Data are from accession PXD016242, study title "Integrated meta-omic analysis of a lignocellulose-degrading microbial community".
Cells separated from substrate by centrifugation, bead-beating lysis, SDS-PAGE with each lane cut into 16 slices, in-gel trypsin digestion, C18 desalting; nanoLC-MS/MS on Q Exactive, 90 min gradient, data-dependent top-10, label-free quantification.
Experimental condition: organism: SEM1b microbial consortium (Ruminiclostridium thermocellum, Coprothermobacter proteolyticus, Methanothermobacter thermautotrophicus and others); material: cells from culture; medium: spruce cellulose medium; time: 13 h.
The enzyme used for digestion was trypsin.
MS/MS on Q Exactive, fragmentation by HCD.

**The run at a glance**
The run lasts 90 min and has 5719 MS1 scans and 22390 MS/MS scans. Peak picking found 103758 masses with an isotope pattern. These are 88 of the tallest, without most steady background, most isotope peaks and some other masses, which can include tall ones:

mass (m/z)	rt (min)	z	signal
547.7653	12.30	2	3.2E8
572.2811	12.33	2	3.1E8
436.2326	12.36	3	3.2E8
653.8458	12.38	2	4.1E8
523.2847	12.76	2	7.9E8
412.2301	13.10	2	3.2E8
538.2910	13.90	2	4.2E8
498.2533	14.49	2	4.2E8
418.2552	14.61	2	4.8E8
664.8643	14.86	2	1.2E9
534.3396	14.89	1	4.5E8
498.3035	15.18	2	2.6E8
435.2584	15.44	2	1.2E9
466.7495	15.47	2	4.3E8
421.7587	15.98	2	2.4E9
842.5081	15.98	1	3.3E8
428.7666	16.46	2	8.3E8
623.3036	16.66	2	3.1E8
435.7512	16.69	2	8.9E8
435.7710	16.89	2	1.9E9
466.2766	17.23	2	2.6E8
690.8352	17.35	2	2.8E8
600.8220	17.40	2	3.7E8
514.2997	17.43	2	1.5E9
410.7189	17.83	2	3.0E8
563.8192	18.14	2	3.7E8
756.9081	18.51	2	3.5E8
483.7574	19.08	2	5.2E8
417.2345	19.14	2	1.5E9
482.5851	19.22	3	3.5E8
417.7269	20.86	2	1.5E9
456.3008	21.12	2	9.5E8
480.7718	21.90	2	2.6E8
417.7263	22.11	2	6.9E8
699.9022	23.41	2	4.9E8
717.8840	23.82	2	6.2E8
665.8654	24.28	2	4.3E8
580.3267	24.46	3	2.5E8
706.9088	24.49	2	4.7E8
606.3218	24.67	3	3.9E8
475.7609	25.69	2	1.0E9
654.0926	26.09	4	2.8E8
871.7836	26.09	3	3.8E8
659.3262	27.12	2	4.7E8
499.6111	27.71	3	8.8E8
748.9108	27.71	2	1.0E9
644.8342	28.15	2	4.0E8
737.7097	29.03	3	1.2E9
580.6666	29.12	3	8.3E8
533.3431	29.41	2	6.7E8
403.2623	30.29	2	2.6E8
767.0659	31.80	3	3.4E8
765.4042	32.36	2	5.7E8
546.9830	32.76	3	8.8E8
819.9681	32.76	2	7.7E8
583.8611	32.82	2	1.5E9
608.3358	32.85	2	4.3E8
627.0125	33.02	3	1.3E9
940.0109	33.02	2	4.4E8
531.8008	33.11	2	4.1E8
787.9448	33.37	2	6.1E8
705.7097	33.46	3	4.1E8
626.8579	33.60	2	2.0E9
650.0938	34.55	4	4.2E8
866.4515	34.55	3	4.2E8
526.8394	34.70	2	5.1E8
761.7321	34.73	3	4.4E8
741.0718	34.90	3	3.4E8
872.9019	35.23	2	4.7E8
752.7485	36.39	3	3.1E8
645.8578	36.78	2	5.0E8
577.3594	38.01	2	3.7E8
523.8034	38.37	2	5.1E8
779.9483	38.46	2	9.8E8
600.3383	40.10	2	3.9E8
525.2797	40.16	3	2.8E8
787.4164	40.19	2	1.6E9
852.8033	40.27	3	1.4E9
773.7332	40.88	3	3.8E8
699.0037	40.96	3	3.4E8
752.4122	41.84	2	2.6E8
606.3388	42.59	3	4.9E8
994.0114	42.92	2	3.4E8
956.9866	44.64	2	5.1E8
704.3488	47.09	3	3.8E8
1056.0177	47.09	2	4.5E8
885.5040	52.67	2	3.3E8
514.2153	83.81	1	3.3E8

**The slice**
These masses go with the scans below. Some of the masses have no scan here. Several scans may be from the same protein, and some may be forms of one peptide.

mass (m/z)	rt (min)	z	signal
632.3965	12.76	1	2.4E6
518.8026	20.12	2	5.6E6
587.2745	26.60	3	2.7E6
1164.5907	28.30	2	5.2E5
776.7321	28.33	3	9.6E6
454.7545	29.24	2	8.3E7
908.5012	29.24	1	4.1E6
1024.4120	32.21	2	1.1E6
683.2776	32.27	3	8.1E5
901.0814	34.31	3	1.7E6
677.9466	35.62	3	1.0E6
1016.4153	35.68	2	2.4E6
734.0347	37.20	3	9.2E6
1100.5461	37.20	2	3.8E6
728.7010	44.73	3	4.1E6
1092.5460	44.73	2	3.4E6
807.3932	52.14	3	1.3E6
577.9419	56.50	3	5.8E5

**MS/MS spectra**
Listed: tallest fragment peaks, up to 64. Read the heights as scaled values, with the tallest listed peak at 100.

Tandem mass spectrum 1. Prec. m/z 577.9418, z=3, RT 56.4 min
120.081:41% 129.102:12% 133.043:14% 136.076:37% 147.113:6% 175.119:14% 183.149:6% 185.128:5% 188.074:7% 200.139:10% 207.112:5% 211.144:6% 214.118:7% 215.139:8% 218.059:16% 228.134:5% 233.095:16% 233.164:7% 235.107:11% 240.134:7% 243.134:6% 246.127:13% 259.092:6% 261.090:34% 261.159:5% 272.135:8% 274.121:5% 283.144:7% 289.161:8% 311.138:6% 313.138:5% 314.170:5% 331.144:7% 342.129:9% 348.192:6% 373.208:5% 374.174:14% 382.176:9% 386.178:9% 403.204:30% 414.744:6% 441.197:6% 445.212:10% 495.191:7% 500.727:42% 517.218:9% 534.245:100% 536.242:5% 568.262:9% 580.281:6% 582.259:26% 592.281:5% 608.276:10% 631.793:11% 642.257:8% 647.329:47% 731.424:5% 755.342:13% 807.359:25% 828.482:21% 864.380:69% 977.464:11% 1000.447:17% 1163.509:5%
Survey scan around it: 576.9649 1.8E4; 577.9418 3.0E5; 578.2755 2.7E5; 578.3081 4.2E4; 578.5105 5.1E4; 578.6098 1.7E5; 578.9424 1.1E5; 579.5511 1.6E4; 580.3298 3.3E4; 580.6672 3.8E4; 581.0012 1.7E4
Assigned peaks:
  175.119 y1
  289.161 y2
  403.204 y3
  534.245 y4
  647.329 y5
  807.359 y6
  864.380 y7
  977.464 y8
  261.090 b2
  374.174 b3
  445.212 b4
  608.276 b5
  755.342 b6
  272.135 y2-NH3
  386.178 y3-NH3
  517.218 y4-NH3
  233.095 a2
  580.281 a5
  185.128 internal IA
  207.112 internal AY-CO
  215.139 internal EI-CO
  218.059 internal GC(+57.02)
  233.164 internal FL-CO
  235.107 internal AY
  243.134 internal EI
  246.127 internal C(+57.02)I-CO
  261.159 internal FL
  274.121 internal C(+57.02)I
  283.144 internal YF-CO
  311.138 internal YF
  314.170 internal EIA
  331.144 internal LGC(+57.02)
  348.192 internal IAY
  382.176 internal AYF
  120.081 immonium F
  133.043 immonium C(cam)
  136.076 immonium Y
Interpretation: MEIAYFLGC(+57.02)IMNNR (confidence 99%)
Source protein: H(2):CoB-CoM heterodisulfide,ferredoxin reductase subunit B (hdrB, O27907, Methanothermobacter thermautotrophicus)

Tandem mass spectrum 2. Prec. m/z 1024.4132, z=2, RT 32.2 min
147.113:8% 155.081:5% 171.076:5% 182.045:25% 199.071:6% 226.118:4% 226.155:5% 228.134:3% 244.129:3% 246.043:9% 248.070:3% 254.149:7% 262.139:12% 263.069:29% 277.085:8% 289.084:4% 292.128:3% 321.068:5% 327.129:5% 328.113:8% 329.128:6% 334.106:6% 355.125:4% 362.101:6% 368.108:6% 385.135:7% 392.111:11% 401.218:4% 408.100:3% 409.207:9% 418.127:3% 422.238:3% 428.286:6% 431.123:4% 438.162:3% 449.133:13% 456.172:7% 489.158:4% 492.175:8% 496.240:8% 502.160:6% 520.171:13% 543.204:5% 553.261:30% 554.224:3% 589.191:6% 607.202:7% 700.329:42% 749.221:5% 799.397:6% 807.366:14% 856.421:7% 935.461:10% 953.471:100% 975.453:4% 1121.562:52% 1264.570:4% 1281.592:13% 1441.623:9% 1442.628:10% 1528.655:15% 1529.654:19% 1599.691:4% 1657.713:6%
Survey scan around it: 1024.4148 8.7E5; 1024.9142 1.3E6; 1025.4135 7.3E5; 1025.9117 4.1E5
Assigned peaks:
  147.113 y1
  262.139 y2
  409.207 y3
  496.240 y4
  553.261 y5
  700.329 y6
  799.397 y7
  856.421 y8
  953.471 y9
  1121.562 y11
  1281.592 y12
  1441.623 y13
  1528.655 y14
  1599.691 y15
  263.069 b2
  392.111 b3
  449.133 b4
  520.171 b5
  607.202 b6
  244.129 y2-H2O
  935.461 y9-H2O
  1264.570 y12-NH3
  199.071 b2-CH4SO
  328.113 b3-CH4SO
  385.135 b4-CH4SO
  431.123 b4-H2O
  456.172 b5-CH4SO
  502.160 b5-H2O
  543.204 b6-CH4SO
  589.191 b6-H2O
  749.221 b7-H2O
  492.175 a5
  155.081 internal PG
  226.118 internal APG
  248.070 internal SC(+57.02)
  254.149 internal PGV
  277.085 internal M(+15.99)E
  292.128 internal FGS
  321.068 internal C(+57.02)C(+57.02)
  329.128 internal C(+57.02)PA
  334.106 internal M(+15.99)EG
  401.218 internal PGVF
  408.100 internal SC(+57.02)C(+57.02)
  422.238 internal PAPGV
  489.158 internal C(+57.02)C(+57.02)PA
  1442.628 y13 iso1
  1529.654 y14 iso1
Interpretation: DM(+15.99)EGASC(+57.02)C(+57.02)PAPGVFGSFDK (confidence 99%)
Source protein: a variant or close relative of H(2):CoB-CoM heterodisulfide,ferredoxin reductase subunit B (hdrB, O27907, Methanothermobacter thermautotrophicus)

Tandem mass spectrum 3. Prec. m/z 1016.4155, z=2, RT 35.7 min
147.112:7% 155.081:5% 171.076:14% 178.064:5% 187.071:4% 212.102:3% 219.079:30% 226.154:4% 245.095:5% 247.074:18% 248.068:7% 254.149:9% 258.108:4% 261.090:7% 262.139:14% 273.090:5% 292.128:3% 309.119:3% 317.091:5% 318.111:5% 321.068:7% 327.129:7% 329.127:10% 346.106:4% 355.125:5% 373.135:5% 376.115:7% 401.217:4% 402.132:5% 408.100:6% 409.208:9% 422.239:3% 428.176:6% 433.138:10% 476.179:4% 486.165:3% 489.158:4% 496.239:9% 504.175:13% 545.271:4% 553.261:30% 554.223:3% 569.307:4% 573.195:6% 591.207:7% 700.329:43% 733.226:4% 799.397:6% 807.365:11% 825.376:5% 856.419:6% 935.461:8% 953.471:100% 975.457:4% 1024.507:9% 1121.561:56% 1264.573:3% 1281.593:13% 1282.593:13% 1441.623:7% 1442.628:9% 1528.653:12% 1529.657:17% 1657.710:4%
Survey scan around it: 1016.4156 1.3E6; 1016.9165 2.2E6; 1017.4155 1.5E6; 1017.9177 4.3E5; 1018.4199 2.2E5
Against scan 2, this peptide measures about 16.00 Da lighter. Recurring here: scan 2's y6, y7, y8, y9, y11, y12, y13 and y14. Shifted by that mass: scan 2's b2 to 247.074, b3 to 376.115, b4 to 433.138, b5 to 504.175, b6 to 591.207.
Assigned peaks:
  147.112 y1
  262.139 y2
  409.208 y3
  496.239 y4
  553.261 y5
  700.329 y6
  799.397 y7
  856.419 y8
  953.471 y9
  1024.507 y10
  1121.561 y11
  1281.593 y12
  1441.623 y13
  1528.653 y14
  247.074 b2
  376.115 b3
  433.138 b4
  504.175 b5
  591.207 b6
  935.461 y9-H2O
  1264.573 y12-NH3
  486.165 b5-H2O
  573.195 b6-H2O
  733.226 b7-H2O
  219.079 a2
  476.179 a5
  155.081 internal PG
  187.071 internal EG
  248.068 internal SC(+57.02)
  254.149 internal PGV
  258.108 internal EGA
  261.090 internal ME
  292.128 internal FGS
  318.111 internal MEG
  321.068 internal C(+57.02)C(+57.02)
  329.127 internal C(+57.02)PA
  401.217 internal PGVF
  408.100 internal SC(+57.02)C(+57.02)
  422.239 internal PAPGV
  489.158 internal C(+57.02)C(+57.02)PA
  545.271 internal PGVFGS
  569.307 internal PAPGVF
  1282.593 y12 iso1
  1442.628 y13 iso1
  1529.657 y14 iso1
Interpretation: DMEGASC(+57.02)C(+57.02)PAPGVFGSFDK (confidence 99%)
Source protein: a variant or close relative of H(2):CoB-CoM heterodisulfide,ferredoxin reductase subunit B (hdrB, O27907, Methanothermobacter thermautotrophicus)

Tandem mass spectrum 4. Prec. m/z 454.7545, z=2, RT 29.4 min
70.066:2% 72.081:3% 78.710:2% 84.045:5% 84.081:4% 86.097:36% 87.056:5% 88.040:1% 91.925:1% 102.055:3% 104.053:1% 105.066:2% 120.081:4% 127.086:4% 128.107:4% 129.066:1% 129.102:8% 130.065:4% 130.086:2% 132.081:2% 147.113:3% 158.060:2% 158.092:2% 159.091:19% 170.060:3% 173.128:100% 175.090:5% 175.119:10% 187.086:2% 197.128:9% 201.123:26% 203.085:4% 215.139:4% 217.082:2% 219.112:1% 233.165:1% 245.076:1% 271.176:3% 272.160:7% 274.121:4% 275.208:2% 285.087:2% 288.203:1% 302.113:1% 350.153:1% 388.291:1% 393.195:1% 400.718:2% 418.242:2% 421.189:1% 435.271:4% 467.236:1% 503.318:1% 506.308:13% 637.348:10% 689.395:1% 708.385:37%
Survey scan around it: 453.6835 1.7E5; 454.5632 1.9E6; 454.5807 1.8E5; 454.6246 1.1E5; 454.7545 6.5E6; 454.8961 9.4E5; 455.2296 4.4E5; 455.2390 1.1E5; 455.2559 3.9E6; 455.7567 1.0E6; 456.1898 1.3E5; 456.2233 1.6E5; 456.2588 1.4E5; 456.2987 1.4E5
Assigned peaks:
  175.119 y1
  288.203 y2
  435.271 y3
  506.308 y4
  637.348 y5
  708.385 y6
  201.123 b2
  272.160 b3
  158.092 y1-NH3
  271.176 y2-NH3
  418.242 y3-NH3
  173.128 a2
  175.090 internal AM-CO
  203.085 internal AM
  219.112 internal AF
  274.121 internal AMA
  350.153 internal MAF
  421.189 internal AMAF
  86.097 immonium L/I
  104.053 immonium M
  120.081 immonium F
Interpretation: SIAMAFLR (confidence 99%)
Source protein: Aminomethyltransferase (gcvT, B5Y9D5, Coprothermobacter proteolyticus)

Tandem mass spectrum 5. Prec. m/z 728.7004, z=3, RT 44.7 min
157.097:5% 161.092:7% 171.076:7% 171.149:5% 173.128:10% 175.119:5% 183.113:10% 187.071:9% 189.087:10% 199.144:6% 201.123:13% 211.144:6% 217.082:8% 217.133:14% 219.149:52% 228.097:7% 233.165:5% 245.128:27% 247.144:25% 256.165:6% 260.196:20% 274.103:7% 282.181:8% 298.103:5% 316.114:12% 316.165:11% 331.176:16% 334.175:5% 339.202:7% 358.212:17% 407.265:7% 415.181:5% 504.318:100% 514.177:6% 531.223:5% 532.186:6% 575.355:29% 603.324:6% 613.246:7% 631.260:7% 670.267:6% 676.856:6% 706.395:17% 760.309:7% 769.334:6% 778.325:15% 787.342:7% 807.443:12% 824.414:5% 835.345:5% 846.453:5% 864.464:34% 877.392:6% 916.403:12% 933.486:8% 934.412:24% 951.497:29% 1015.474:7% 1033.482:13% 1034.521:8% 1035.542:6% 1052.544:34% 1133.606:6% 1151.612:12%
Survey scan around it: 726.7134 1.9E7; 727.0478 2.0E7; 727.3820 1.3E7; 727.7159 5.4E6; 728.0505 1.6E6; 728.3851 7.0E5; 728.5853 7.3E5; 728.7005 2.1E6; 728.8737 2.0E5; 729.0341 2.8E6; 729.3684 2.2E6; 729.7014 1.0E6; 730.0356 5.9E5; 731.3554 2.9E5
Assigned peaks:
  260.196 y2
  407.265 y3
  504.318 y4
  575.355 y5
  706.395 y6
  807.443 y7
  864.464 y8
  951.497 y9
  1052.544 y10
  1151.612 y11
  247.144 b2
  334.175 b3
  778.325 b7
  877.392 b8
  934.412 b9
  1033.482 b10
  846.453 y8-H2O
  933.486 y9-H2O
  1133.606 y11-H2O
  824.414 y16-NH3++
  316.165 b3-H2O
  760.309 b7-H2O
  916.403 b9-H2O
  1015.474 b10-H2O
  219.149 a2
  157.097 internal VG
  161.092 internal TS-CO
  171.076 internal TS-H2O
  171.149 internal VV-CO
  173.128 internal VT-CO
  183.113 internal VT-H2O
  187.071 internal EG
  189.087 internal TS
  199.144 internal VV
  201.123 internal VT
  217.082 internal SE
  217.133 internal PF-CO
  245.128 internal PF
  256.165 internal VGV
  274.103 internal SEG
  298.103 internal EGE-H2O
  316.114 internal EGE
  358.212 internal PFL
  415.181 internal GEEV
Interpretation: VFSEGEEVGVVTSGTMAPFLK (confidence 99%)
Source protein: Aminomethyltransferase (gcvT, B5Y9D5, Coprothermobacter proteolyticus)

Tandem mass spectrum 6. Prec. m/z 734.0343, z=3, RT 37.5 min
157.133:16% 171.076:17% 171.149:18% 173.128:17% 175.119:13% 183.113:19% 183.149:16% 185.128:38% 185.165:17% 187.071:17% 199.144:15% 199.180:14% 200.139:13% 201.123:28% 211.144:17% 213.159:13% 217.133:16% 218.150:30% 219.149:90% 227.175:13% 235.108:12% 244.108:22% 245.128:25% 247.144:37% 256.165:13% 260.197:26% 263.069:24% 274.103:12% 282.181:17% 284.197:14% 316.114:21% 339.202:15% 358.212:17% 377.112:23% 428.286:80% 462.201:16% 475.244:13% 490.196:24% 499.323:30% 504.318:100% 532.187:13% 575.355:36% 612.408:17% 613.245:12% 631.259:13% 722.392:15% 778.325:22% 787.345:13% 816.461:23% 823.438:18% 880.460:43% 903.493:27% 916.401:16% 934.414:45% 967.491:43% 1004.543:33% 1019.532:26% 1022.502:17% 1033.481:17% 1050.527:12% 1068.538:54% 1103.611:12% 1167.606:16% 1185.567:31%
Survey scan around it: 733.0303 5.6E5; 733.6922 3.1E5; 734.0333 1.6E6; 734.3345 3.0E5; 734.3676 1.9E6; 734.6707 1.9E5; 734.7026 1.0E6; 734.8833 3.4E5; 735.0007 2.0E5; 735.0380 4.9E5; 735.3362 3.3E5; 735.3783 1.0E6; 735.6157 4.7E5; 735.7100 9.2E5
Against scan 5, the neutral mass is about 16.00 Da heavier. The peaks in common include scan 5's b2, b7, b9, b10, y2, y4 and y5. Shifted by that mass: that scan's y6 to 722.392, y7 to 823.438, y8 to 880.460, y9 to 967.491, y10 to 1068.538.
Assigned peaks:
  260.197 y2
  504.318 y4
  575.355 y5
  722.392 y6
  823.438 y7
  880.460 y8
  967.491 y9
  1068.538 y10
  1167.606 y11
  247.144 b2
  778.325 b7
  934.414 b9
  1033.481 b10
  816.461 y8-CH4SO
  903.493 y9-CH4SO
  475.244 y9-H2O++
  1004.543 y10-CH4SO
  1050.527 y10-H2O
  1103.611 y11-CH4SO
  916.401 b9-H2O
  219.149 a2
  256.165 internal VGV
  274.103 internal SEG
  316.114 internal EGE
  358.212 internal PFL
Interpretation: VFSEGEEVGVVTSGTM(+15.99)APFLK (confidence 99%)
Source protein: Aminomethyltransferase (gcvT, B5Y9D5, Coprothermobacter proteolyticus)

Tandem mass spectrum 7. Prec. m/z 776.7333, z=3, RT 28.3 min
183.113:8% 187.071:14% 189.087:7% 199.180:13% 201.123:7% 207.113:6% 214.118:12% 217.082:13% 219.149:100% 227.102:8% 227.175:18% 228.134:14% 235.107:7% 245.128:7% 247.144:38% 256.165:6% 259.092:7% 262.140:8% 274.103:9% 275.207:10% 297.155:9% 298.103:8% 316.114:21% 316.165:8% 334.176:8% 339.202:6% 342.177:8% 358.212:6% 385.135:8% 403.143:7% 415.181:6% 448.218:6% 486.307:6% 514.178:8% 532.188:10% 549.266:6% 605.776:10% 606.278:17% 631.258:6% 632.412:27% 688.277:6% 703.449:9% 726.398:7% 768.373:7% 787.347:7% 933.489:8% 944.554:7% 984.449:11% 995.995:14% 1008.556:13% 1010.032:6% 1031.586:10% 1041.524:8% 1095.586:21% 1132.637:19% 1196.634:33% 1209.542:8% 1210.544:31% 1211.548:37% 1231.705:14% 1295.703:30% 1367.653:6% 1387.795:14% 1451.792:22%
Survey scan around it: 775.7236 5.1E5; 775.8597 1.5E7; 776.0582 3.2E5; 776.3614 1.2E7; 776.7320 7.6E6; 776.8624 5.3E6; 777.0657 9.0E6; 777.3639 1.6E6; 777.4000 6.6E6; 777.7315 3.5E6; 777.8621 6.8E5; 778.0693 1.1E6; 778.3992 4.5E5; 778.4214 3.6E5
Relative to scan 6, the neutral mass is about 128.10 Da heavier. Recurring here: that scan's b2. Shifted by that mass: scan 6's y4 to 632.412 (y5 here), y5 to 703.449 (y6 here), y8 to 1008.556 (y9 here), y9 to 1095.586 (y10 here), y10 to 1196.634 (y11 here).
Assigned peaks:
  275.207 y2
  632.412 y5
  703.449 y6
  1008.556 y9
  1095.586 y10
  1196.634 y11
  1295.703 y12
  1451.792 y14
  726.398 y14++
  933.489 y18++
  1041.524 y20++
  247.144 b2
  334.176 b3
  944.554 y9-CH4SO
  1031.586 y10-CH4SO
  1132.637 y11-CH4SO
  1231.705 y12-CH4SO
  1387.795 y14-CH4SO
  316.165 b3-H2O
  219.149 a2
  183.113 internal VT-H2O
  187.071 internal EG
  189.087 internal TS
  201.123 internal VT
  207.113 internal FS-CO
  217.082 internal SE
  235.107 internal FS
  245.128 internal PF
  256.165 internal VGV
  259.092 internal EE
  274.103 internal SEG
  298.103 internal EGE-H2O
  316.114 internal EGE
  358.212 internal PFL
  403.143 internal SEGE
  415.181 internal GEEV
  486.307 internal PFLK
Interpretation: VFSEGEEVGVVTSGTM(+15.99)APFLKK (confidence 99%)
Source protein: Aminomethyltransferase (gcvT, B5Y9D5, Coprothermobacter proteolyticus)
Apparently also in the isolation window: AGVNPETDFATWDK/2 at m/z 775.86, with b3 228.134, y2 262.140, b4 342.177, y3 448.218, y4 549.266, y10 1209.542

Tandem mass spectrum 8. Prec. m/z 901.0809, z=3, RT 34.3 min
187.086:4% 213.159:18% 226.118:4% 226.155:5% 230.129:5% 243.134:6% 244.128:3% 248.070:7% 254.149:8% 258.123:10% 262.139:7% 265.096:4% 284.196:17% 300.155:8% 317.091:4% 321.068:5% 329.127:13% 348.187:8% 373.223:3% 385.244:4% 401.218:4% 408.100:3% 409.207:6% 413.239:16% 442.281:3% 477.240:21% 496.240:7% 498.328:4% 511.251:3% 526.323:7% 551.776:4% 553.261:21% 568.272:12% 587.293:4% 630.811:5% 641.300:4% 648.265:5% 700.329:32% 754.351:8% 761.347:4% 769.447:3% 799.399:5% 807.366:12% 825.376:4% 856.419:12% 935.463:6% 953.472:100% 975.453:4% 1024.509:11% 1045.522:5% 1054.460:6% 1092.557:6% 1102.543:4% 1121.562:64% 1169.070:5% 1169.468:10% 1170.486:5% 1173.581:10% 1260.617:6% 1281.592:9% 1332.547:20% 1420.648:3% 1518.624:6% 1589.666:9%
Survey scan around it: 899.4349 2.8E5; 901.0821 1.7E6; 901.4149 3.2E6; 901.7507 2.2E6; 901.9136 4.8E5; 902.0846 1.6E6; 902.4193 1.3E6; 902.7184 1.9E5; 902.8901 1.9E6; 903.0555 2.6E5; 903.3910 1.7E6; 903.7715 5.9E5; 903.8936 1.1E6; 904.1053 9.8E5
Against scan 2, this peptide measures about 653.41 Da heavier. The peaks in common include that scan's y4, y5, y6, y7, y8, y9, y11 and y12. Shifted by that mass: that scan's b3 to 1045.522 (b9 here), b4 to 1102.543 (b10 here), b5 to 1173.581 (b11 here), b6 to 1260.617 (b12 here).
Assigned peaks:
  262.139 y2
  409.207 y3
  496.240 y4
  553.261 y5
  700.329 y6
  799.399 y7
  856.419 y8
  953.472 y9
  477.240 y9++
  1024.509 y10
  1121.562 y11
  1281.592 y12
  641.300 y12++
  284.196 b3
  413.239 b4
  526.323 b5
  769.447 b7
  1045.522 b9
  1102.543 b10
  551.776 b10++
  1173.581 b11
  587.293 b11++
  1260.617 b12
  630.811 b12++
  1420.648 b13
  244.128 y2-H2O
  935.463 y9-H2O
  385.244 a4
  498.328 a5
  226.118 internal APG
  243.134 internal IE
  248.070 internal SC(+57.02)
  254.149 internal PGV
  300.155 internal GIE
  321.068 internal C(+57.02)C(+57.02)
  329.127 internal C(+57.02)PA
  401.218 internal PGVF
  408.100 internal SC(+57.02)C(+57.02)
Interpretation: LGIELKDM(+15.99)EGASC(+57.02)C(+57.02)PAPGVFGSFDK (confidence 99%)
Source protein: a variant or close relative of H(2):CoB-CoM heterodisulfide,ferredoxin reductase subunit B (hdrB, O27907, Methanothermobacter thermautotrophicus)

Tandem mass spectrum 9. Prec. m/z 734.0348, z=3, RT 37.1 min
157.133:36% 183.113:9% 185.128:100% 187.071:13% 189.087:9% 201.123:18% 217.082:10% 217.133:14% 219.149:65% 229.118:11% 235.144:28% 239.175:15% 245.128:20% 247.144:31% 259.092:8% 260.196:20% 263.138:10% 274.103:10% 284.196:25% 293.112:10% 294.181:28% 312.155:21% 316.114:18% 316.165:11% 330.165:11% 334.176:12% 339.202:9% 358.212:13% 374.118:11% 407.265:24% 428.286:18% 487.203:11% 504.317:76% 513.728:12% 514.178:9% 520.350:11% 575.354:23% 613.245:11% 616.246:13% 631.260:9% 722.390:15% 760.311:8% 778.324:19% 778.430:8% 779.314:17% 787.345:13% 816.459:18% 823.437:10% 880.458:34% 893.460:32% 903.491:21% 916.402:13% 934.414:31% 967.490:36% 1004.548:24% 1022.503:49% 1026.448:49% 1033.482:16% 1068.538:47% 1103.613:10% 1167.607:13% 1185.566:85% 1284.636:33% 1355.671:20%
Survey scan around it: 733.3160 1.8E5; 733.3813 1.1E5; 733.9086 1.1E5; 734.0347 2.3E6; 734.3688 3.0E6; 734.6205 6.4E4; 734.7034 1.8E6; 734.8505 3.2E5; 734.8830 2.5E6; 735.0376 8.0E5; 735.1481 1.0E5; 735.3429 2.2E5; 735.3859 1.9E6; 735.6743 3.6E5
Same precursor as scan 6 and at about the same time. The peaks in common include scan 6's y4, y5, y6, y7, y8, y9, y10 and y11.
Assigned peaks:
  260.196 y2
  407.265 y3
  504.317 y4
  575.354 y5
  722.390 y6
  823.437 y7
  880.458 y8
  967.490 y9
  1068.538 y10
  1167.607 y11
  247.144 b2
  334.176 b3
  778.324 b7
  934.414 b9
  1033.482 b10
  816.459 y8-CH4SO
  903.491 y9-CH4SO
  1103.613 y11-CH4SO
  316.165 b3-H2O
  760.311 b7-H2O
  916.402 b9-H2O
  219.149 a2
  274.103 internal SEG
  316.114 internal EGE
  358.212 internal PFL
Interpretation: VFSEGEEVGVVTSGTM(+15.99)APFLK (confidence 99%)
Source protein: Aminomethyltransferase (gcvT, B5Y9D5, Coprothermobacter proteolyticus)

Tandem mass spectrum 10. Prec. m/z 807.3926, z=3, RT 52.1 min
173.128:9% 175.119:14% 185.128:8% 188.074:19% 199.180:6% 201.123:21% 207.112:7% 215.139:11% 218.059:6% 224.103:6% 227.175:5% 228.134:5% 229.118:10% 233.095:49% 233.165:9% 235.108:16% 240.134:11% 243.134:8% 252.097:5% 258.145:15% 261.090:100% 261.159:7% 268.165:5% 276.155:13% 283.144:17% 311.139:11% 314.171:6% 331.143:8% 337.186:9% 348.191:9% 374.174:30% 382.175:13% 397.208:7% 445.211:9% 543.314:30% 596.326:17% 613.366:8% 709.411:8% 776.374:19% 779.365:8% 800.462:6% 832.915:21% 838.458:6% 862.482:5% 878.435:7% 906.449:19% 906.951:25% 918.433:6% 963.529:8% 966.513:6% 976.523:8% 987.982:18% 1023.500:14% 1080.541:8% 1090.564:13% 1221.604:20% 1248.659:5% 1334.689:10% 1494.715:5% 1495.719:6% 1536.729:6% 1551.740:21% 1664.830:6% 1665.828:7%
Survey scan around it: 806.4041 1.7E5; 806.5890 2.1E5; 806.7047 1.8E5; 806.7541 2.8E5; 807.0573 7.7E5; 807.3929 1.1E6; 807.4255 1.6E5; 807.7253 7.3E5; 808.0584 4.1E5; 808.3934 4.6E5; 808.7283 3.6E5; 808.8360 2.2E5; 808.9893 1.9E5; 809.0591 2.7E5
Assigned peaks:
  276.155 y2
  543.314 y5
  862.482 y7
  976.523 y8
  1090.564 y9
  1221.604 y10
  1334.689 y11
  1494.715 y12
  1551.740 y13
  776.374 y13++
  1664.830 y14
  832.915 y14++
  906.449 y15++
  987.982 y16++
  1023.500 y17++
  261.090 b2
  374.174 b3
  445.211 b4
  258.145 y2-H2O
  233.095 a2
  185.128 internal IA
  207.112 internal AY-CO
  215.139 internal EI-CO
  218.059 internal GC(+57.02)
  233.165 internal FL-CO
  235.108 internal AY
  243.134 internal EI
  261.159 internal FL
  268.165 internal PGI
  283.144 internal YF-CO
  311.139 internal YF
  314.171 internal EIA
  331.143 internal LGC(+57.02)
  348.191 internal IAY
  382.175 internal AYF
  397.208 internal PGIE
  906.951 y15++ iso1
  1495.719 y12 iso1
  1665.828 y14 iso1
Interpretation: MEIAYFLGC(+57.02)IMNNRYPGIEK as its M+1 isotope (confidence 99%)
Source protein: H(2):CoB-CoM heterodisulfide,ferredoxin reductase subunit B (hdrB, O27907, Methanothermobacter thermautotrophicus)

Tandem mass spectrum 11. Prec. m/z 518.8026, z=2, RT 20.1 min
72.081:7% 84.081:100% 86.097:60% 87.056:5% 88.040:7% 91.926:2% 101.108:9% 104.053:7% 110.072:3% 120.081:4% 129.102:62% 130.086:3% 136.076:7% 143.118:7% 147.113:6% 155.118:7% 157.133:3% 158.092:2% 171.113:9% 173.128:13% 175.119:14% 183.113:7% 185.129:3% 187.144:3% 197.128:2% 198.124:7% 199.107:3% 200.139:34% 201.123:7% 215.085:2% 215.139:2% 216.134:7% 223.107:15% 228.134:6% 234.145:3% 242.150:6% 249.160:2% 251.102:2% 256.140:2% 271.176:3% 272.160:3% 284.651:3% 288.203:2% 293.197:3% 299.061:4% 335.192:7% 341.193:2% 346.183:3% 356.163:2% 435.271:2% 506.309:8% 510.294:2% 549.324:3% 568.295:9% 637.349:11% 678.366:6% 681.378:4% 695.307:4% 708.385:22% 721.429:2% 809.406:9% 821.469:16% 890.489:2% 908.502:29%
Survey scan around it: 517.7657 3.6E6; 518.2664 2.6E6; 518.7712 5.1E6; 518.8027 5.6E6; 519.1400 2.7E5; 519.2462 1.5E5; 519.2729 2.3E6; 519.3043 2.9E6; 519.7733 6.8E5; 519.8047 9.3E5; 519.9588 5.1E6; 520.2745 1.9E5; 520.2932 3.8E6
Compared with scan 4, the neutral mass is about 128.10 Da heavier. Shared peaks include scan 4's y1, y2, y3, y4, y5 and y6.
Assigned peaks:
  175.119 y1
  288.203 y2
  435.271 y3
  506.309 y4
  637.349 y5
  708.385 y6
  821.469 y7
  908.502 y8
  216.134 b2
  158.092 y1-NH3
  271.176 y2-NH3
  346.183 y6-NH3++
  890.489 y8-H2O
  198.124 b2-H2O
  199.107 b2-NH3
  101.108 a1
  510.294 precursor-NH3++
  272.160 internal SIA
  84.081 immonium K-NH3
  86.097 immonium L/I
  104.053 immonium M
  120.081 immonium F
Interpretation: KSIAMAFLR (confidence 99%)
Source protein: Aminomethyltransferase (gcvT, B5Y9D5, Coprothermobacter proteolyticus)

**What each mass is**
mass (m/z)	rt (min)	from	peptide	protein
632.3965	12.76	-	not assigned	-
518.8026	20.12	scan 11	KSIAMAFLR	gcvT
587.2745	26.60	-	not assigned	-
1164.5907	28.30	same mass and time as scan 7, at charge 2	VFSEGEEVGVVTSGTM(+15.99)APFLKK	gcvT
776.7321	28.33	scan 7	VFSEGEEVGVVTSGTM(+15.99)APFLKK	gcvT
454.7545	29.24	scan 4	SIAMAFLR	gcvT
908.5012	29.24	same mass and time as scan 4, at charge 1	SIAMAFLR	gcvT
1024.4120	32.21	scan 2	DM(+15.99)EGASC(+57.02)C(+57.02)PAPGVFGSFDK	a variant or close relative of hdrB
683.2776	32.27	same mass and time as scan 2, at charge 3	DM(+15.99)EGASC(+57.02)C(+57.02)PAPGVFGSFDK	a variant or close relative of hdrB
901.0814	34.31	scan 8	LGIELKDM(+15.99)EGASC(+57.02)C(+57.02)PAPGVFGSFDK	a variant or close relative of hdrB
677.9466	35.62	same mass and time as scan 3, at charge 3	DMEGASC(+57.02)C(+57.02)PAPGVFGSFDK	a variant or close relative of hdrB
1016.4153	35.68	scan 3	DMEGASC(+57.02)C(+57.02)PAPGVFGSFDK	a variant or close relative of hdrB
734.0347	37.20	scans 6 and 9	VFSEGEEVGVVTSGTM(+15.99)APFLK	gcvT
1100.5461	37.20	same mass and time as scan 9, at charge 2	VFSEGEEVGVVTSGTM(+15.99)APFLK	gcvT
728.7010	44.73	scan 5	VFSEGEEVGVVTSGTMAPFLK	gcvT
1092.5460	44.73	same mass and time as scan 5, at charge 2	VFSEGEEVGVVTSGTMAPFLK	gcvT
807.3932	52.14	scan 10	MEIAYFLGC(+57.02)IMNNRYPGIEK as its M+1 isotope	hdrB
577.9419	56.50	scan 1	MEIAYFLGC(+57.02)IMNNR	hdrB

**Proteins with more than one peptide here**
- Scans 1, 2, 3, 8 and 10: 4 peptides of H(2):CoB-CoM heterodisulfide,ferredoxin reductase subunit B (hdrB, O27907, Methanothermobacter thermautotrophicus) or of its close relatives.
- Scans 4, 5, 6, 7, 9 and 11: 4 peptides of Aminomethyltransferase (gcvT, B5Y9D5, Coprothermobacter proteolyticus). These scans cover residues 297-326 of its 361 residues.